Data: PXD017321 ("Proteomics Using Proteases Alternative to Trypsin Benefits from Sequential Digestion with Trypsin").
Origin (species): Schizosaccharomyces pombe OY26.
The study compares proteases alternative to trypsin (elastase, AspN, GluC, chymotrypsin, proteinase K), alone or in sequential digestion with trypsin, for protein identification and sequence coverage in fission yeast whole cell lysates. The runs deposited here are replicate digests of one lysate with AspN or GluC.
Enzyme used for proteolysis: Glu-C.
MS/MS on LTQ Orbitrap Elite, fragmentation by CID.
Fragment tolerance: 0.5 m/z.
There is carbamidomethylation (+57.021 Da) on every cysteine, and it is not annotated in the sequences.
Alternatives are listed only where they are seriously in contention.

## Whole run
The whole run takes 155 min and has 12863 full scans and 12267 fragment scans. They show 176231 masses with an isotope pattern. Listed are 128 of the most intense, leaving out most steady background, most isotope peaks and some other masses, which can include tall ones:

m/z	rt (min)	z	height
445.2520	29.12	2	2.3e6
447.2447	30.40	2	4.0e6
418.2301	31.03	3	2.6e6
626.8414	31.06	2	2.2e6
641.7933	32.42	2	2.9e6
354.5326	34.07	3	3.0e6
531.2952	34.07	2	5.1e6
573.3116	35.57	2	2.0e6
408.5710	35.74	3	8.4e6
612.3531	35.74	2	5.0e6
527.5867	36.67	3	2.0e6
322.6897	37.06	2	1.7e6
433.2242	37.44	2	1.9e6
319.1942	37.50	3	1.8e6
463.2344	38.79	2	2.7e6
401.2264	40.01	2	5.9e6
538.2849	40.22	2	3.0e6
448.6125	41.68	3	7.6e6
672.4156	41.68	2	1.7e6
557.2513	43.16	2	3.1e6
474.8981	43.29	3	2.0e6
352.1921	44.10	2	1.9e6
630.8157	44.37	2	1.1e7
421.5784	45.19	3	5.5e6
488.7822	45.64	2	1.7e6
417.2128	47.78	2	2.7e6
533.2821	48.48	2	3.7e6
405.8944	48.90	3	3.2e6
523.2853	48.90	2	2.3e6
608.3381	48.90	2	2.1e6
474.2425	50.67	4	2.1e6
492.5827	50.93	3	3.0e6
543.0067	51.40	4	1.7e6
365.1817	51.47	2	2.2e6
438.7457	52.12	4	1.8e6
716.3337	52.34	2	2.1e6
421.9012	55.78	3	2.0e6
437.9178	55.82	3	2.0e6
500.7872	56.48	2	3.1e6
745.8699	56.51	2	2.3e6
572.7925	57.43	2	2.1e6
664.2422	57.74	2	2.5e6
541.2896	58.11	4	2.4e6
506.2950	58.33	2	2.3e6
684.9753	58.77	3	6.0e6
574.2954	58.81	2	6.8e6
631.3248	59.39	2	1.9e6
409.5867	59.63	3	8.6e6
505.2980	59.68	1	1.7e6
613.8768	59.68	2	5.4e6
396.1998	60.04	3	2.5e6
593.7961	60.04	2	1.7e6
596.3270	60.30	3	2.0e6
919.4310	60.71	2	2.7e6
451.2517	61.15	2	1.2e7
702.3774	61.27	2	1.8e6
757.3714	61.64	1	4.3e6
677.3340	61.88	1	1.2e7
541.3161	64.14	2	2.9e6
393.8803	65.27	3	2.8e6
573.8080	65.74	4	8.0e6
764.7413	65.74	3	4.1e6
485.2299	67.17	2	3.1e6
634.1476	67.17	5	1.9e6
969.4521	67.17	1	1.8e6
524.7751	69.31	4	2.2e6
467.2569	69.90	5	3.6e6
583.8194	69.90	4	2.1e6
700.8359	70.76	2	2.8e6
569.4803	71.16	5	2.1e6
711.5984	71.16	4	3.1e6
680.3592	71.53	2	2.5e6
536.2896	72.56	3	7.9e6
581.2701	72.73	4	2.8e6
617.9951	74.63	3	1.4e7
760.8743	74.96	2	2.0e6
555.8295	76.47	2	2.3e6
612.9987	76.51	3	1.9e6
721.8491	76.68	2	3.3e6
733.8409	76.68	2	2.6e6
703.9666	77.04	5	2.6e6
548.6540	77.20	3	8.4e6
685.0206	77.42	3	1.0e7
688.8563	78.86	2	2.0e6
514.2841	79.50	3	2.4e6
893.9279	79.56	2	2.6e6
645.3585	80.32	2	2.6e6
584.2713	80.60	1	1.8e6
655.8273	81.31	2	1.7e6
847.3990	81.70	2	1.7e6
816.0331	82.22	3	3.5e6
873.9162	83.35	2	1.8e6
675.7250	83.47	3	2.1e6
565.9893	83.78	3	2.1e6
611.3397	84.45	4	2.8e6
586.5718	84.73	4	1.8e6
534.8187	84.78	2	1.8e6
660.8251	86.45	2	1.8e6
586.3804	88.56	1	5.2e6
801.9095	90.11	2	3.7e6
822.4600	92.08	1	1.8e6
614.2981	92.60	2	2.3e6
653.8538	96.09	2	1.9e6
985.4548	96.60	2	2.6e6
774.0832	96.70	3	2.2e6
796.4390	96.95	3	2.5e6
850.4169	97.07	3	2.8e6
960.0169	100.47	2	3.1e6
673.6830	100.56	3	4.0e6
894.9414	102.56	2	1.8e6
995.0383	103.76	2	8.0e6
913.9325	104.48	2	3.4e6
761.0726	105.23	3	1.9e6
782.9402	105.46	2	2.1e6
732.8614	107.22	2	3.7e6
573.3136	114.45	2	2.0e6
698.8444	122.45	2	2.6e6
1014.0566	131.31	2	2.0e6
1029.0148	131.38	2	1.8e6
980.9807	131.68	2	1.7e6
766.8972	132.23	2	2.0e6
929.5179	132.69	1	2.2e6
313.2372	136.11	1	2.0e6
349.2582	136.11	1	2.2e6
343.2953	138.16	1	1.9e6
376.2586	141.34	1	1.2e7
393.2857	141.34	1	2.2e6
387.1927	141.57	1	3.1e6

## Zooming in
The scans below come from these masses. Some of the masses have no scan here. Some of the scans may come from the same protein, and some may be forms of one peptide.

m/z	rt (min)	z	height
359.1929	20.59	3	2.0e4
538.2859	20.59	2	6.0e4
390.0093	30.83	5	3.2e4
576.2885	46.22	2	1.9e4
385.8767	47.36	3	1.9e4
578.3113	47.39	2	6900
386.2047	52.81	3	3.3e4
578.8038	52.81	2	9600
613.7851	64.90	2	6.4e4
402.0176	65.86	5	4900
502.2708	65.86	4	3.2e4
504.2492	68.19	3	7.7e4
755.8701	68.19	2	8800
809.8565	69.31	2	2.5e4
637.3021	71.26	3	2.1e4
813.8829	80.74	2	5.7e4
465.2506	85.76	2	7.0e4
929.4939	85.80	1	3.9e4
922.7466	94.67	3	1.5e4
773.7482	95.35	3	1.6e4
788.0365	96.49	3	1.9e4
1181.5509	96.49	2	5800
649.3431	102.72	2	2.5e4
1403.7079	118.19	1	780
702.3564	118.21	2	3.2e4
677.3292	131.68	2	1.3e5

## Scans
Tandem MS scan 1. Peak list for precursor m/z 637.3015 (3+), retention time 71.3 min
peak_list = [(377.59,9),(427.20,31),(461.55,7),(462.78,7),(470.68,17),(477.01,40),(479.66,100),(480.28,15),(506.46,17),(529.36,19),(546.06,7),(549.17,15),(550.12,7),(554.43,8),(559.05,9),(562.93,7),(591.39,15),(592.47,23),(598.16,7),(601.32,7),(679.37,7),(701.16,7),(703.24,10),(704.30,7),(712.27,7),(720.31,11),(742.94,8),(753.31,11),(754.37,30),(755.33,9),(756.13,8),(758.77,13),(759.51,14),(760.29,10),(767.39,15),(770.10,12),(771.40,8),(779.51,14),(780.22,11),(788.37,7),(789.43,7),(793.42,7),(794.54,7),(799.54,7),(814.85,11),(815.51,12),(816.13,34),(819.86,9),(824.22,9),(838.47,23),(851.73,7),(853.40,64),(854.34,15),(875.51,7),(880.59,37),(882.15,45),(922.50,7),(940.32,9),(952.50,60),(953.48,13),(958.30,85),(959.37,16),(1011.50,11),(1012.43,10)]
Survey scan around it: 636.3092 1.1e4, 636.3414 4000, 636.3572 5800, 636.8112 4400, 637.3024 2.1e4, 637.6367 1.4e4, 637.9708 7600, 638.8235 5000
Ions assigned:
* 958.30 = y9
* 479.66 = y9²⁺
* 529.36 = y10²⁺ +V
* 767.39 = y14²⁺
* 591.39 = b5
* 754.37 = b6 +Y
* 377.59 = b6²⁺
* 853.40 = b7 +V
* 427.20 = b7²⁺
* 952.50 = b8 +V
* 477.01 = b8²⁺
* 838.47 = b15²⁺
* 882.15 = b16²⁺ +S
* 940.32 = y9-H2O
* 470.68 = y9-H2O²⁺
* 755.33 = b6+i
* 854.34 = b7+i
* 953.48 = b8+i
* 959.37 = y9+i
Sequence: RGYTLYVVPSEDAHSSE
Probability: 0.99

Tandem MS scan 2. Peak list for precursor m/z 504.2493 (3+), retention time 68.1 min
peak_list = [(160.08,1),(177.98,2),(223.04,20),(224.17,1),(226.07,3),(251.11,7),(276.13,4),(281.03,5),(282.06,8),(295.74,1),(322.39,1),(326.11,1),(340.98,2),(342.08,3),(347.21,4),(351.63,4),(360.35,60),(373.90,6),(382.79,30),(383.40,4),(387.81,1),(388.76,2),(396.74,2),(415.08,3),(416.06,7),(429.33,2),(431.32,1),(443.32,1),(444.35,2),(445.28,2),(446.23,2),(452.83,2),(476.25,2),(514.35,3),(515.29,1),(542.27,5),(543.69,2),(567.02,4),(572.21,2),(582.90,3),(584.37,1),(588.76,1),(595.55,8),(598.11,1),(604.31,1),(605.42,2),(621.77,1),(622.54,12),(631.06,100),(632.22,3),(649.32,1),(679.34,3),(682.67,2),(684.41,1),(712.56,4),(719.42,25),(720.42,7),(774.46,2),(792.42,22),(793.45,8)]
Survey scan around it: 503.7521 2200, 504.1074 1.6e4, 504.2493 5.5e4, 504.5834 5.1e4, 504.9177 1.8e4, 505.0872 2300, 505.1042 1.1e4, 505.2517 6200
Ions assigned:
* 276.13 = y2 +KE
* 347.21 = y3 +A
* 719.42 = y6 +PQF
* 360.35 = y6²⁺
* 567.02 = y9²⁺ +HYI
* 595.55 = y10²⁺ +G
* 631.06 = y11²⁺ +A
* 712.56 = y12²⁺ +Y
* 251.11 = b2 +SY
* 679.34 = b6
* 792.42 = b7 +I
* 396.74 = b7²⁺
* 582.90 = b10²⁺ +PQF
* 476.25 = y4-H2O
* 223.04 = a2
* 622.54 = y5 or y11-NH3²⁺
* 720.42 = y6+i
* 793.45 = b7+i
Sequence: SYAGHYIPQFAKE
Probability: 0.99

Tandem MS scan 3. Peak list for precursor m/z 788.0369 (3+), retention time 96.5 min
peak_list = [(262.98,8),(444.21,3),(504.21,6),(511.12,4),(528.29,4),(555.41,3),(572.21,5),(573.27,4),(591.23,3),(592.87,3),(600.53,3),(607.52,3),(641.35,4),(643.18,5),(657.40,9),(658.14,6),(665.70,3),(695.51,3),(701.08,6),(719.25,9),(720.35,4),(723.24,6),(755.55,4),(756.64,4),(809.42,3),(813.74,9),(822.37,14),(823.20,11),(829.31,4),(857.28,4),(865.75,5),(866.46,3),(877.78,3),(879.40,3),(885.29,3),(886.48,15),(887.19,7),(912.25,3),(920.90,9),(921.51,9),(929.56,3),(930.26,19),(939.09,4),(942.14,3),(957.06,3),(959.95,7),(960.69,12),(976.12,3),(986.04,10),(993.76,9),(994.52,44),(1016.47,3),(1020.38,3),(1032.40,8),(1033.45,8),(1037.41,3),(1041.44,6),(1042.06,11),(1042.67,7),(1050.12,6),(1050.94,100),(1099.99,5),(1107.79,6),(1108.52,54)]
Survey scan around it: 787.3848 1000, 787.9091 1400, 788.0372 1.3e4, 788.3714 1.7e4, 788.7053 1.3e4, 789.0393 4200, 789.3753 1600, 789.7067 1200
Ions assigned:
* 262.98 = y2 +DE
* 504.21 = y4 +QL
* 719.25 = y6 +SQ
* 1032.40 = y9 +NQA
* 886.48 = y15²⁺
* 959.95 = y16²⁺ +F
* 1016.47 = y17²⁺ +L
* 444.21 = b5
* 591.23 = b6 +F
* 1020.38 = b10
* 822.37 = b15²⁺
* 930.26 = b17²⁺ +SQ
* 993.76 = b18²⁺ +Q
* 1050.94 = b19²⁺ +L
* 1108.52 = b20²⁺ +D
* 920.90 = b17-H2O²⁺
* 813.74 = b15-H2O²⁺ or b15-NH3²⁺
* 720.35 = y6+i
Sequence: TSAALFTDGRYFNQASQQLDE
Probability: 0.99

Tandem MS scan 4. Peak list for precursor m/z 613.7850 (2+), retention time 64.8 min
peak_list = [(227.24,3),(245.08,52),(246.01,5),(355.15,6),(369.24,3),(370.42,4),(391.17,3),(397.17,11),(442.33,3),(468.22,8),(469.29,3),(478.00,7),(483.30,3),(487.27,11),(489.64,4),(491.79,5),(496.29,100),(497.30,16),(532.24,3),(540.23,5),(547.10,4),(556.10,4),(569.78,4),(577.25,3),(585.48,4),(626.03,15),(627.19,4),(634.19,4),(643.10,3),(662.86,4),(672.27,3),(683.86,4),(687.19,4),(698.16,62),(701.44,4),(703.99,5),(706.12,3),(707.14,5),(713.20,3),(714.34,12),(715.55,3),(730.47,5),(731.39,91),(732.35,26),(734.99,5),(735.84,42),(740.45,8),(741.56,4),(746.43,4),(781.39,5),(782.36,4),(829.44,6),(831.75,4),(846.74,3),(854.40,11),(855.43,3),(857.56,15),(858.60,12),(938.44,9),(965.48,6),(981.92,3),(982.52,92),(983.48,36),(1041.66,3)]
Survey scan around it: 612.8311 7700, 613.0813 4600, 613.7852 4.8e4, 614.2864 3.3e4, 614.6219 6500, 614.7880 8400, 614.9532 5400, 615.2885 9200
Ions assigned:
* 245.08 = y2 +PE
* 487.27 = y4 +NQ
* 731.39 = y6 +PF
* 397.17 = b4
* 496.29 = b5 +V
* 740.45 = b7 +PF
* 854.40 = b8 +N
* 982.52 = b9 +Q
* 227.24 = y2-H2O
* 714.34 = y6-NH3
* 965.48 = b9-NH3
* 369.24 = a4
* 468.22 = a5
* 497.30 = b5+i
* 732.35 = y6+i
* 741.56 = b7+i
* 855.43 = b8+i
* 983.48 = b9+i
Sequence: AGHMVPFNQPE
Probability: 0.99

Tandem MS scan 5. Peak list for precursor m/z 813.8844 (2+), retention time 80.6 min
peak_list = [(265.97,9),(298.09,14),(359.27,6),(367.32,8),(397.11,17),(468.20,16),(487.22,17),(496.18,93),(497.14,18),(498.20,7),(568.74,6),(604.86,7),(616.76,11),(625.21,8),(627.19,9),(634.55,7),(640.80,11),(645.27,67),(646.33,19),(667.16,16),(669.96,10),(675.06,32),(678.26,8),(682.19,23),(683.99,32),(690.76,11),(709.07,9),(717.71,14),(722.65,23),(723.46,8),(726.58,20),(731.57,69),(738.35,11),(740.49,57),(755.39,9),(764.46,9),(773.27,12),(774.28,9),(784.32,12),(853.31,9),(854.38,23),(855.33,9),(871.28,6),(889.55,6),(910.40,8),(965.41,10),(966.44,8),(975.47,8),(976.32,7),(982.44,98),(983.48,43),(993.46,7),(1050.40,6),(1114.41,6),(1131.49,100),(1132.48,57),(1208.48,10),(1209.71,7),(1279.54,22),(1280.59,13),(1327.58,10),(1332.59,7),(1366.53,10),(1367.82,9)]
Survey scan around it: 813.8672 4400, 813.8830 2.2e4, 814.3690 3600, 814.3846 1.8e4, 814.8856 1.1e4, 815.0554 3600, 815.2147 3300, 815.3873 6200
Relative to scan 4, this peptide measures about 400.20 Da heavier. Shared peaks include that scan's b4, b5, b8 and b9. Shifted by that mass: scan 4's y2 to 645.27 (y6 here), y6 to 1131.49 (y10 here).
Ions assigned:
* 645.27 = y6
* 773.27 = y7 +Q
* 1131.49 = y10 +PFN
* 265.97 = b3 +AGH
* 397.11 = b4 +M
* 496.18 = b5 +V
* 854.38 = b8 +PFN
* 982.44 = b9 +Q
* 1208.48 = b11 +PE
* 604.86 = b11²⁺
* 1279.54 = b12 +A
* 1366.53 = b13 +S
* 683.99 = b13²⁺
* 627.19 = y6-H2O
* 755.39 = y7-H2O
* 1114.41 = y10-NH3
* 965.41 = b9-NH3
* 468.20 = a5
* 740.49 = b14²⁺ or b7
* 497.14 = b5+i
* 646.33 = y6+i
* 855.33 = b8+i
* 983.48 = b9+i
* 1132.48 = y10+i
* 1280.59 = b12+i
Sequence: AGHMVPFNQPEASLE
Probability: 0.99

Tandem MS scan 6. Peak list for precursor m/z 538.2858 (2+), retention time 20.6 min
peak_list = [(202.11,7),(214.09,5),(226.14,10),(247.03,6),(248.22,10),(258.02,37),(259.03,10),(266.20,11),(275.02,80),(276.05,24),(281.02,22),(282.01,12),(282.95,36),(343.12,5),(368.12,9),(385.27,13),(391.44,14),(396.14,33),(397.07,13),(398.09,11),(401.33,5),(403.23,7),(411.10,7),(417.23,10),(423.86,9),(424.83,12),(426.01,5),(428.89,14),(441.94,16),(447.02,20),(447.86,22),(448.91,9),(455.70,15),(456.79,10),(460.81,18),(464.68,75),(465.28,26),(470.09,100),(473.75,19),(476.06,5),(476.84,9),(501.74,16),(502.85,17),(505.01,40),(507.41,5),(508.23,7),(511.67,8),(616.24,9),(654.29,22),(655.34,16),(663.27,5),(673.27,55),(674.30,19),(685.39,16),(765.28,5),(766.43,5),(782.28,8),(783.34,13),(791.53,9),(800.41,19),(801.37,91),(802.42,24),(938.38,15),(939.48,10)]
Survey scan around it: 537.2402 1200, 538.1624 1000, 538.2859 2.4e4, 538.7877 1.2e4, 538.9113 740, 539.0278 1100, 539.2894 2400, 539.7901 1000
Ions assigned:
* 276.05 = y2 +KE
* 616.24 = y5 +PKD
* 673.27 = y6 +G
* 801.37 = y7 +K
* 401.33 = y7²⁺
* 938.38 = y8 +H
* 470.09 = y8²⁺
* 275.02 = b2 +HH
* 403.23 = b3 +K
* 685.39 = b6 +GPK
* 343.12 = b6²⁺
* 800.41 = b7 +D
* 464.68 = b8²⁺ +K
* 782.28 = b7-H2O
* 247.03 = a2
* 783.34 = b7-NH3 or y7-H2O
* 674.30 = y6+i
* 802.42 = y7+i
* 939.48 = y8+i
Sequence: HHKGPKDKE
Probability: 0.99

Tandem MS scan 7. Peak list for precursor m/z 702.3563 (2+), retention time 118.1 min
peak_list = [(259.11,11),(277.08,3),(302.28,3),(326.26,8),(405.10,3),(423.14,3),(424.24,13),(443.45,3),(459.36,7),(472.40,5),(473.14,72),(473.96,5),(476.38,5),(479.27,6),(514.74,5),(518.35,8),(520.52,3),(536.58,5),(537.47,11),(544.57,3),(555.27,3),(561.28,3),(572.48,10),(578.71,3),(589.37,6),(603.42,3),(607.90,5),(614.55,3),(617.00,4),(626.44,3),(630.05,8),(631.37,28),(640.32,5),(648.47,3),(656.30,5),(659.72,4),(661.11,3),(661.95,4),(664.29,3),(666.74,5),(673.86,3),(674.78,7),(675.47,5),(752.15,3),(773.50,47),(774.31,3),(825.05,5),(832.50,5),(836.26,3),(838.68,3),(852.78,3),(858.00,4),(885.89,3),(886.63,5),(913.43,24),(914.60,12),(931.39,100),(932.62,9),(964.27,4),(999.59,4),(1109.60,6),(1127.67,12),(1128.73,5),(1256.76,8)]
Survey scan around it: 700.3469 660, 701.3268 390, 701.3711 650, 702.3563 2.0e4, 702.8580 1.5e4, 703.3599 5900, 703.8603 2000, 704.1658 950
Ions assigned:
* 277.08 = y2 +EE
* 473.14 = y4 +PV
* 572.48 = y5 +V
* 773.50 = y7 +NS
* 886.63 = y8 +I
* 999.59 = y9 +L
* 405.10 = b4
* 518.35 = b5 +L
* 631.37 = b6 +I
* 832.50 = b8 +NS
* 931.39 = b9 +V
* 1127.67 = b11 +PV
* 1256.76 = b12 +E
* 259.11 = y2-H2O
* 913.43 = b9-H2O
* 1109.60 = b11-H2O
* 603.42 = a6
* 473.96 = y4+i
* 774.31 = y7+i
* 1128.73 = b11+i
Sequence: AFADLINSVPVEE
Probability: 0.99

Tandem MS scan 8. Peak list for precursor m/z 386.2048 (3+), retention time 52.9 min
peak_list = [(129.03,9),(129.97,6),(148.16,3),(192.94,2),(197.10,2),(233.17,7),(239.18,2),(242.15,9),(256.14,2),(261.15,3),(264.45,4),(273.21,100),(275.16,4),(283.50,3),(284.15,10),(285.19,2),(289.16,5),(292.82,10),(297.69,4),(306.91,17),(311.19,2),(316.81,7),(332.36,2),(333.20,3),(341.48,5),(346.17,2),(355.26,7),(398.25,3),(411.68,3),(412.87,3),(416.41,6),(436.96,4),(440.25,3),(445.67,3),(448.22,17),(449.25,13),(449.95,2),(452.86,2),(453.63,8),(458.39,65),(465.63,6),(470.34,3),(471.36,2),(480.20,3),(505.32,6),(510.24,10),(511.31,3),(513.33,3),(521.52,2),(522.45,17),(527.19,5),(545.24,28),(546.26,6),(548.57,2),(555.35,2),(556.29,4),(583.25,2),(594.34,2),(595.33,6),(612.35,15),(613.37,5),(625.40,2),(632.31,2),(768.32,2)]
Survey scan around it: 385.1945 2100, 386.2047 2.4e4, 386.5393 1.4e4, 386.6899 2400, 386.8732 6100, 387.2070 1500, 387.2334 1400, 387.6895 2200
Ions assigned:
* 148.16 = y1 +E
* 333.20 = y3 +GK
* 448.22 = y4 +N[+0.9840]
* 545.24 = y5 +P
* 273.21 = y5²⁺
* 632.31 = y6 +S
* 316.81 = y6²⁺
* 458.39 = y8²⁺ +PW
* 522.45 = y9²⁺ +K
* 242.15 = b2 +LK
* 612.35 = b5 +PWS
* 306.91 = b5²⁺
* 355.26 = b6²⁺ +P
* 412.87 = b7²⁺ +N[+0.9840]
* 505.32 = b9²⁺ +GK
* 311.19 = a3
* 546.26 = y5+i
* 613.37 = b5+i
Sequence: LKPWSPN[+0.9840]GKE
Probability: 0.99

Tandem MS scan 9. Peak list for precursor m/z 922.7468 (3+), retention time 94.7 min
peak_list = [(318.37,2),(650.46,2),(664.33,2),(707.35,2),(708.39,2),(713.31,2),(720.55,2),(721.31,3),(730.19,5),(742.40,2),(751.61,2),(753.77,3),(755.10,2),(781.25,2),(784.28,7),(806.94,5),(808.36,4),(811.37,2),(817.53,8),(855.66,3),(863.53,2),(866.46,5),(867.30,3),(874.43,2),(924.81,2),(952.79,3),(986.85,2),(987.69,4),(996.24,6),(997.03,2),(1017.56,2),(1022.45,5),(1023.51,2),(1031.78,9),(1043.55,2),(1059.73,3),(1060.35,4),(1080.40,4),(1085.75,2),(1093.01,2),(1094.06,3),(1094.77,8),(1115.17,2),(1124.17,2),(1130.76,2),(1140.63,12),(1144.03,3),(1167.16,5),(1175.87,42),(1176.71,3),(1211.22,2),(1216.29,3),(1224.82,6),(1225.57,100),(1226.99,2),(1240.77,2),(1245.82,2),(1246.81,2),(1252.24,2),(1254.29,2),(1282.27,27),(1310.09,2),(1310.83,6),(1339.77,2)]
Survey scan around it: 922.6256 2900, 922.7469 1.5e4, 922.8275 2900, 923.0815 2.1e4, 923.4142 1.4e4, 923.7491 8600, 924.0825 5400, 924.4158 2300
Ions assigned:
* 866.46 = b15²⁺
* 1031.78 = b19²⁺
* 1175.87 = b22²⁺ +GCA
* 1310.09 = b25²⁺ +VIG
Sequence: YTCDADARRAFISGFDGSAGCAVIGE
Probability: 0.90

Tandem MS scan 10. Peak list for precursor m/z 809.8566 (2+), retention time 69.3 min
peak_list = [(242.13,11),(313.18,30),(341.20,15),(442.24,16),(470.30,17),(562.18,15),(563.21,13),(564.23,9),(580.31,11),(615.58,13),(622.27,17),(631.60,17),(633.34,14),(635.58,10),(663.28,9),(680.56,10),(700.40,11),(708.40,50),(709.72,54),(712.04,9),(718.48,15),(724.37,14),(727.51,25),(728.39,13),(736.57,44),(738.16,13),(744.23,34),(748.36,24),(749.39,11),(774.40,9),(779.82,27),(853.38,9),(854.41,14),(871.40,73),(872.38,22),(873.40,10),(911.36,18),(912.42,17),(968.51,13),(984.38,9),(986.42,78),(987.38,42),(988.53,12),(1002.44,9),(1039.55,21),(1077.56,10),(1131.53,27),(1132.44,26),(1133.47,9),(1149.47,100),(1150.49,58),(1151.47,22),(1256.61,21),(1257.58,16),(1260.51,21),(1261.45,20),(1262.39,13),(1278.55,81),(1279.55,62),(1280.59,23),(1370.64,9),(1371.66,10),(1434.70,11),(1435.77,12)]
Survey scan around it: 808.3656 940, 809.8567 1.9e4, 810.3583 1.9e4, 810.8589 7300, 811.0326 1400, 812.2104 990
Ions assigned:
* 580.31 = y5
* 708.40 = y6 +K
* 871.40 = y7 +Y
* 986.42 = y8 +D
* 1149.47 = y9 +Y
* 1278.55 = y10 +E
* 1434.70 = y12 +GV
* 774.40 = y13²⁺ +L
* 242.13 = b3 +ALG
* 341.20 = b4 +V
* 470.30 = b5 +E
* 633.34 = b6 +Y
* 748.36 = b7 +D
* 911.36 = b8 +Y
* 1039.55 = b9 +K
* 1256.61 = b11 +GC
* 1370.64 = b12 +N
* 736.57 = b13²⁺ +T
* 562.18 = y5-H2O
* 853.38 = y7-H2O
* 854.41 = y7-NH3
* 1260.51 = y10-H2O
* 313.18 = a4
* 442.24 = a5
* 749.39 = b7+i
* 872.38 = y7+i
* 987.38 = y8+i
* 1150.49 = y9+i
* 1257.58 = b11+i
* 1279.55 = y10+i
* 1371.66 = b12+i
* 1435.77 = y12+i
Sequence: ALGVEYDYKGCNTE
Probability: 0.99

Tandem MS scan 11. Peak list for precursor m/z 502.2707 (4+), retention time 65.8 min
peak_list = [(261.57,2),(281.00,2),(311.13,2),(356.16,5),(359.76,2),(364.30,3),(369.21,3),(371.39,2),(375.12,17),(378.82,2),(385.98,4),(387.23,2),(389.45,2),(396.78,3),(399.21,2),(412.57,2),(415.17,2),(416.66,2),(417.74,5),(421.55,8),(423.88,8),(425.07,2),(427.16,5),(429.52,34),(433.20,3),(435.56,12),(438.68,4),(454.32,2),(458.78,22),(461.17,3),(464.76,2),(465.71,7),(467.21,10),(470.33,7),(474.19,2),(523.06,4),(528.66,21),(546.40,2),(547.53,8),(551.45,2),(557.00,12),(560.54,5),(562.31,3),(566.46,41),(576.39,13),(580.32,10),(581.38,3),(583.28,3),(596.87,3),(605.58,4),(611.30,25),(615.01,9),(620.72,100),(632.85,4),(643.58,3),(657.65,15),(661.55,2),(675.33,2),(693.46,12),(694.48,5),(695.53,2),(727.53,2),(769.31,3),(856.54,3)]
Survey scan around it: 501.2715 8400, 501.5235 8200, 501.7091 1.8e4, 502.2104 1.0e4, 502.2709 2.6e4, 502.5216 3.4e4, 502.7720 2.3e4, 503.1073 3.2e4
Ions assigned:
* 311.13 = y2 +YE
* 580.32 = y4 +RL
* 693.46 = y5 +L
* 856.54 = y6 +Y
* 470.33 = b5
* 657.65 = b12²⁺
* 528.66 = b14³⁺ +LR
* 566.46 = b15³⁺ +L
* 620.72 = b16³⁺ +Y
* 562.31 = y4-H2O
* 581.38 = y4+i
* 694.48 = y5+i
Sequence: AGRGKSFKNFGYLRLYE
Probability: 0.99

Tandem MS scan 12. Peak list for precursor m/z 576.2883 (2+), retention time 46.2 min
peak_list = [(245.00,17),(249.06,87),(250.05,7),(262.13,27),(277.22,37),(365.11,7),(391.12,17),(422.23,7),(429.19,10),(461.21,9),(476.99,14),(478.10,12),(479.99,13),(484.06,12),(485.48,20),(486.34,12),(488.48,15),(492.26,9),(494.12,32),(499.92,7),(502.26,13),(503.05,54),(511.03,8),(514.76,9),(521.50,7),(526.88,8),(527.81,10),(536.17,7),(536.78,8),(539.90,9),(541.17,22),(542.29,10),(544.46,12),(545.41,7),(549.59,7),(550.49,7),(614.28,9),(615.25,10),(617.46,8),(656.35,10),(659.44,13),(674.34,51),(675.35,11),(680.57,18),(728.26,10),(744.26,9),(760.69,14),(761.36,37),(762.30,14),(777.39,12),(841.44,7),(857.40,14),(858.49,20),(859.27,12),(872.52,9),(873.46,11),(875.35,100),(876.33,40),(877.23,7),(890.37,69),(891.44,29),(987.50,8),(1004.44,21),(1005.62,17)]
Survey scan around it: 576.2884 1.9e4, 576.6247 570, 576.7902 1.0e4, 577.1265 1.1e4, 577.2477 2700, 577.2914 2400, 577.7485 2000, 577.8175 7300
Ions assigned:
* 262.13 = y2 +NE
* 674.34 = y6
* 761.36 = y7 +S
* 875.35 = y8 +N
* 277.22 = b2 +YL
* 391.12 = b3 +N
* 777.39 = b7
* 890.37 = b8 +I
* 1004.44 = b9 +N
* 245.00 = y2-NH3
* 744.26 = y7-NH3
* 857.40 = y8-H2O
* 461.21 = b4-NH3
* 873.46 = b8-NH3
* 987.50 = b9-NH3
* 249.06 = a2
* 503.05 = y4 or b9²⁺
* 675.35 = y6+i
* 762.30 = y7+i
* 876.33 = y8+i
* 891.44 = b8+i
Sequence: YLNSGNKINE
Probability: 0.99

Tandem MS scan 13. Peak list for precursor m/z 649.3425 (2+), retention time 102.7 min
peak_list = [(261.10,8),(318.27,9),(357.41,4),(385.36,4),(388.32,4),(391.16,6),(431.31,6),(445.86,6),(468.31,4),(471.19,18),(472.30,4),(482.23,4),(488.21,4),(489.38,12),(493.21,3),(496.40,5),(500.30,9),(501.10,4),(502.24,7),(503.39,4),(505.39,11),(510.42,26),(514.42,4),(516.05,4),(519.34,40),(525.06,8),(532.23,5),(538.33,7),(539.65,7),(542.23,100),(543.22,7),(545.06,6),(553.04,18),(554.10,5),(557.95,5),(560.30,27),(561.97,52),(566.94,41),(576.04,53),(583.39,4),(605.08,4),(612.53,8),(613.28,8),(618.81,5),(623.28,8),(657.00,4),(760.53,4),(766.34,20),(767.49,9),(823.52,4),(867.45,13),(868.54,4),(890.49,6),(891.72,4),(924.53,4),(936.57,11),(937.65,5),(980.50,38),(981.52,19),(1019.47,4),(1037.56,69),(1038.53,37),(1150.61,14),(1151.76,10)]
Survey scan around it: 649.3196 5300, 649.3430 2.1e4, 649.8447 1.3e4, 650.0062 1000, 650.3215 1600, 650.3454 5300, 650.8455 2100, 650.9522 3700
Ions assigned:
* 261.10 = y2 +IE
* 318.27 = y3 +G
* 431.31 = y4 +L
* 760.53 = y7 +LDT
* 391.16 = b3 +FSR
* 538.33 = b4 +F
* 766.34 = b6 +LD
* 867.45 = b7 +T
* 980.50 = b8 +L
* 1037.56 = b9 +G
* 519.34 = b9²⁺
* 1019.47 = b9-H2O
* 510.42 = a4 or b9-H2O²⁺
* 566.94 = y10-H2O²⁺ or b10-H2O²⁺
* 576.04 = y10²⁺ or b10²⁺
* 1150.61 = y10 or b10
* 767.49 = b6+i
* 868.54 = b7+i
* 981.52 = b8+i
* 1038.53 = b9+i
Sequence: FSRFLDTLGIE
Probability: 0.98

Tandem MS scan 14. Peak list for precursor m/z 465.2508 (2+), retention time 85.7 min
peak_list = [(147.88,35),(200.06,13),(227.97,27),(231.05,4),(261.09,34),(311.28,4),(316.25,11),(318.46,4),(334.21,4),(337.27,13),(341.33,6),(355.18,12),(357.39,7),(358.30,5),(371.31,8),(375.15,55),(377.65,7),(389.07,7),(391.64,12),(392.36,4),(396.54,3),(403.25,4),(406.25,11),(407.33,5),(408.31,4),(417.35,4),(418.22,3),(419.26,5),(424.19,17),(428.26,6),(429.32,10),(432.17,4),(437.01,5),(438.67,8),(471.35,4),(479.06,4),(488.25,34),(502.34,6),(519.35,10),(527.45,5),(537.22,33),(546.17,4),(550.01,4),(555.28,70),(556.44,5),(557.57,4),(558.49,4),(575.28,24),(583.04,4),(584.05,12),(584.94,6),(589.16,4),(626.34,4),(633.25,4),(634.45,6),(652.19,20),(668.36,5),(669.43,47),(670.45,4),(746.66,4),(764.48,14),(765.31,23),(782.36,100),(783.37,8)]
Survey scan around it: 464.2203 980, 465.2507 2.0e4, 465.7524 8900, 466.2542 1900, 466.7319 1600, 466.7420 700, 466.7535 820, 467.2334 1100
Ions assigned:
* 147.88 = y1 +E
* 261.09 = y2 +I
* 375.15 = y3 +N
* 488.25 = y4 +I
* 575.28 = y5 +S
* 355.18 = b4
* 555.28 = b6 +SI
* 669.43 = b7 +N
* 782.36 = b8 +I
* 424.19 = b5-H2O
* 537.22 = b6-H2O
* 764.48 = b8-H2O
* 765.31 = b8-NH3
* 556.44 = b6+i
* 670.45 = b7+i
* 783.37 = b8+i
Sequence: LGPSSINIE
Probability: 0.95

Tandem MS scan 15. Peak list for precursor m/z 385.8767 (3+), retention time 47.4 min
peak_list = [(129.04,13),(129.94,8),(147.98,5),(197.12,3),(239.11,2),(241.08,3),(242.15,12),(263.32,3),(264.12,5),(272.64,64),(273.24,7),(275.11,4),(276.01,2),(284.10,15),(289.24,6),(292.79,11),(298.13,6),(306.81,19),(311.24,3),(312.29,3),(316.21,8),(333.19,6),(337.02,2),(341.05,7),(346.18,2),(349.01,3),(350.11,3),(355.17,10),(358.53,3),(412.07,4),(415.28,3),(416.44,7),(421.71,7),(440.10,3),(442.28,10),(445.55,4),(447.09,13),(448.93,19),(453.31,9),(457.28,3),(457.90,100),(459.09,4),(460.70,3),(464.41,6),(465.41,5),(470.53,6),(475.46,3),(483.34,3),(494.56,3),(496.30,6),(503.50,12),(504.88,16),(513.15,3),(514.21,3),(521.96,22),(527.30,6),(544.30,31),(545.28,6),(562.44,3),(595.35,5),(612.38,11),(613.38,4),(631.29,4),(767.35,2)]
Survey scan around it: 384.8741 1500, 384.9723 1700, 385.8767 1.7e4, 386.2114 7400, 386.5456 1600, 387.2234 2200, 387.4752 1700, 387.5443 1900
Against scan 8, this peptide measures about 0.98 Da lighter. The peaks in common include scan 8's b5, b5²⁺, b6²⁺, b9²⁺, y1, y3, y8²⁺ and y9²⁺.
Ions assigned:
* 147.98 = y1 +E
* 333.19 = y3 +GK
* 447.09 = y4 +N
* 544.30 = y5 +P
* 272.64 = y5²⁺
* 631.29 = y6 +S
* 457.90 = y8²⁺ +PW
* 521.96 = y9²⁺ +K
* 242.15 = b2 +LK
* 612.38 = b5 +PWS
* 306.81 = b5²⁺
* 355.17 = b6²⁺ +P
* 504.88 = b9²⁺ +NGK
* 448.93 = y8-H2O²⁺
* 311.24 = a3
* 316.21 = y6²⁺ or y3-NH3
* 545.28 = y5+i
* 613.38 = b5+i
Sequence: LKPWSPNGKE
Probability: 0.99

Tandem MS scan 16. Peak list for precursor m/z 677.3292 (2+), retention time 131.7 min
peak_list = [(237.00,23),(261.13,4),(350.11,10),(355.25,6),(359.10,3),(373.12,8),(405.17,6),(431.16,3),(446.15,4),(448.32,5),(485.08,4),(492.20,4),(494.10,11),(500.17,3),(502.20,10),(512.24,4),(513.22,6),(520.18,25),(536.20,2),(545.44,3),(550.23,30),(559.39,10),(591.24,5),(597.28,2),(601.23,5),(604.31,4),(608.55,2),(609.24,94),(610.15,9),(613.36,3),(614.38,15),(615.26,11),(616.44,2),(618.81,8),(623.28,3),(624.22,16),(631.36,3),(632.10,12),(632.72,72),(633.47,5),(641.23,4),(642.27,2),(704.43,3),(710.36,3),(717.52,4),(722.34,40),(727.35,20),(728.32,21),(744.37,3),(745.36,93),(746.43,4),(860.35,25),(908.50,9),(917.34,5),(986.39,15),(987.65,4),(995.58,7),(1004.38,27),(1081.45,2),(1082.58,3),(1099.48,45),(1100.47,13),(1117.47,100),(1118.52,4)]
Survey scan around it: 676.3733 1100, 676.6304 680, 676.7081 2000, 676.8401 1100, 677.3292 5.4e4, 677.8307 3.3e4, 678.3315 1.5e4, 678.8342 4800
Ions assigned:
* 237.00 = y2 +FA
* 350.11 = y3 +L
* 494.10 = y5 +GS
* 609.24 = y6 +D
* 722.34 = y7 +I
* 908.50 = y8 +W
* 359.10 = b3 +MLN
* 446.15 = b4 +S
* 632.10 = b5 +W
* 745.36 = b6 +I
* 860.35 = b7 +D
* 917.34 = b8 +G
* 1004.38 = b9 +S
* 1117.47 = b10 +L
* 591.24 = y6-H2O
* 727.35 = b6-H2O
* 728.32 = b6-NH3
* 986.39 = b9-H2O
* 1099.48 = b10-H2O
* 604.31 = a5
* 610.15 = y6+i
* 746.43 = b6+i
* 1118.52 = b10+i
Sequence: MLNSWIDGSLFA
Probability: 0.99

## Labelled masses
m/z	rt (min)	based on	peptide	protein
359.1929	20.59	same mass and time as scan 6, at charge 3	HHKGPKDKE	cpy1
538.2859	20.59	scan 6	HHKGPKDKE	cpy1
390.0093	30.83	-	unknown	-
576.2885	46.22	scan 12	YLNSGNKINE	SPAC22G7.01c
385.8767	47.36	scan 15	LKPWSPNGKE	cpy1
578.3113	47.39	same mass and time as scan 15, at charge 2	LKPWSPNGKE	cpy1
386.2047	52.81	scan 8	LKPWSPN[+0.9840]GKE	cpy1
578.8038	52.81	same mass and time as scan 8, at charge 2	LKPWSPN[+0.9840]GKE	cpy1
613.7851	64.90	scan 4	AGHMVPFNQPE	cpy1
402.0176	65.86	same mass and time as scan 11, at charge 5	AGRGKSFKNFGYLRLYE	cpy1
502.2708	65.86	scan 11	AGRGKSFKNFGYLRLYE	cpy1
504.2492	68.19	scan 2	SYAGHYIPQFAKE	cpy1
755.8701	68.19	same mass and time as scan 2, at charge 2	SYAGHYIPQFAKE	cpy1
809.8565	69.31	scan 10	ALGVEYDYKGCNTE	cpy1
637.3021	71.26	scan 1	RGYTLYVVPSEDAHSSE	SPAC22G7.01c
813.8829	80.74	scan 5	AGHMVPFNQPEASLE	cpy1
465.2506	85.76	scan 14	LGPSSINIE	cpy1
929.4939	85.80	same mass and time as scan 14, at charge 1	LGPSSINIE	cpy1
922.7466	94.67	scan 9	YTCDADARRAFISGFDGSAGCAVIGE	SPAC22G7.01c
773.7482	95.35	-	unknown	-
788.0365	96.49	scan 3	TSAALFTDGRYFNQASQQLDE	SPAC22G7.01c
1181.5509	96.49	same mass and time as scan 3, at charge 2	TSAALFTDGRYFNQASQQLDE	SPAC22G7.01c
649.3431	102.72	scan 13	FSRFLDTLGIE	cpy1
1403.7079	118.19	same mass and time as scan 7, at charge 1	AFADLINSVPVEE	cpy1
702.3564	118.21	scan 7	AFADLINSVPVEE	cpy1
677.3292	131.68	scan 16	MLNSWIDGSLFA	cpy1

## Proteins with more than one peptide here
- Scans 1, 3, 9 and 12: 4 peptides of Uncharacterized peptidase C22G7.01c (SPAC22G7.01c, Q09795). These scans cover residues 19-82 and 332-341 of its 598 residues.
- Scans 2, 4, 5, 6, 7, 8, 10, 11, 13, 14, 15 and 16: 11 peptides of Carboxypeptidase Y (cpy1, O13849). These scans cover residues 364-372, 445-457, 462-472, 637-645, 715-727, 870-883 and 949-1002 of its 1002 residues.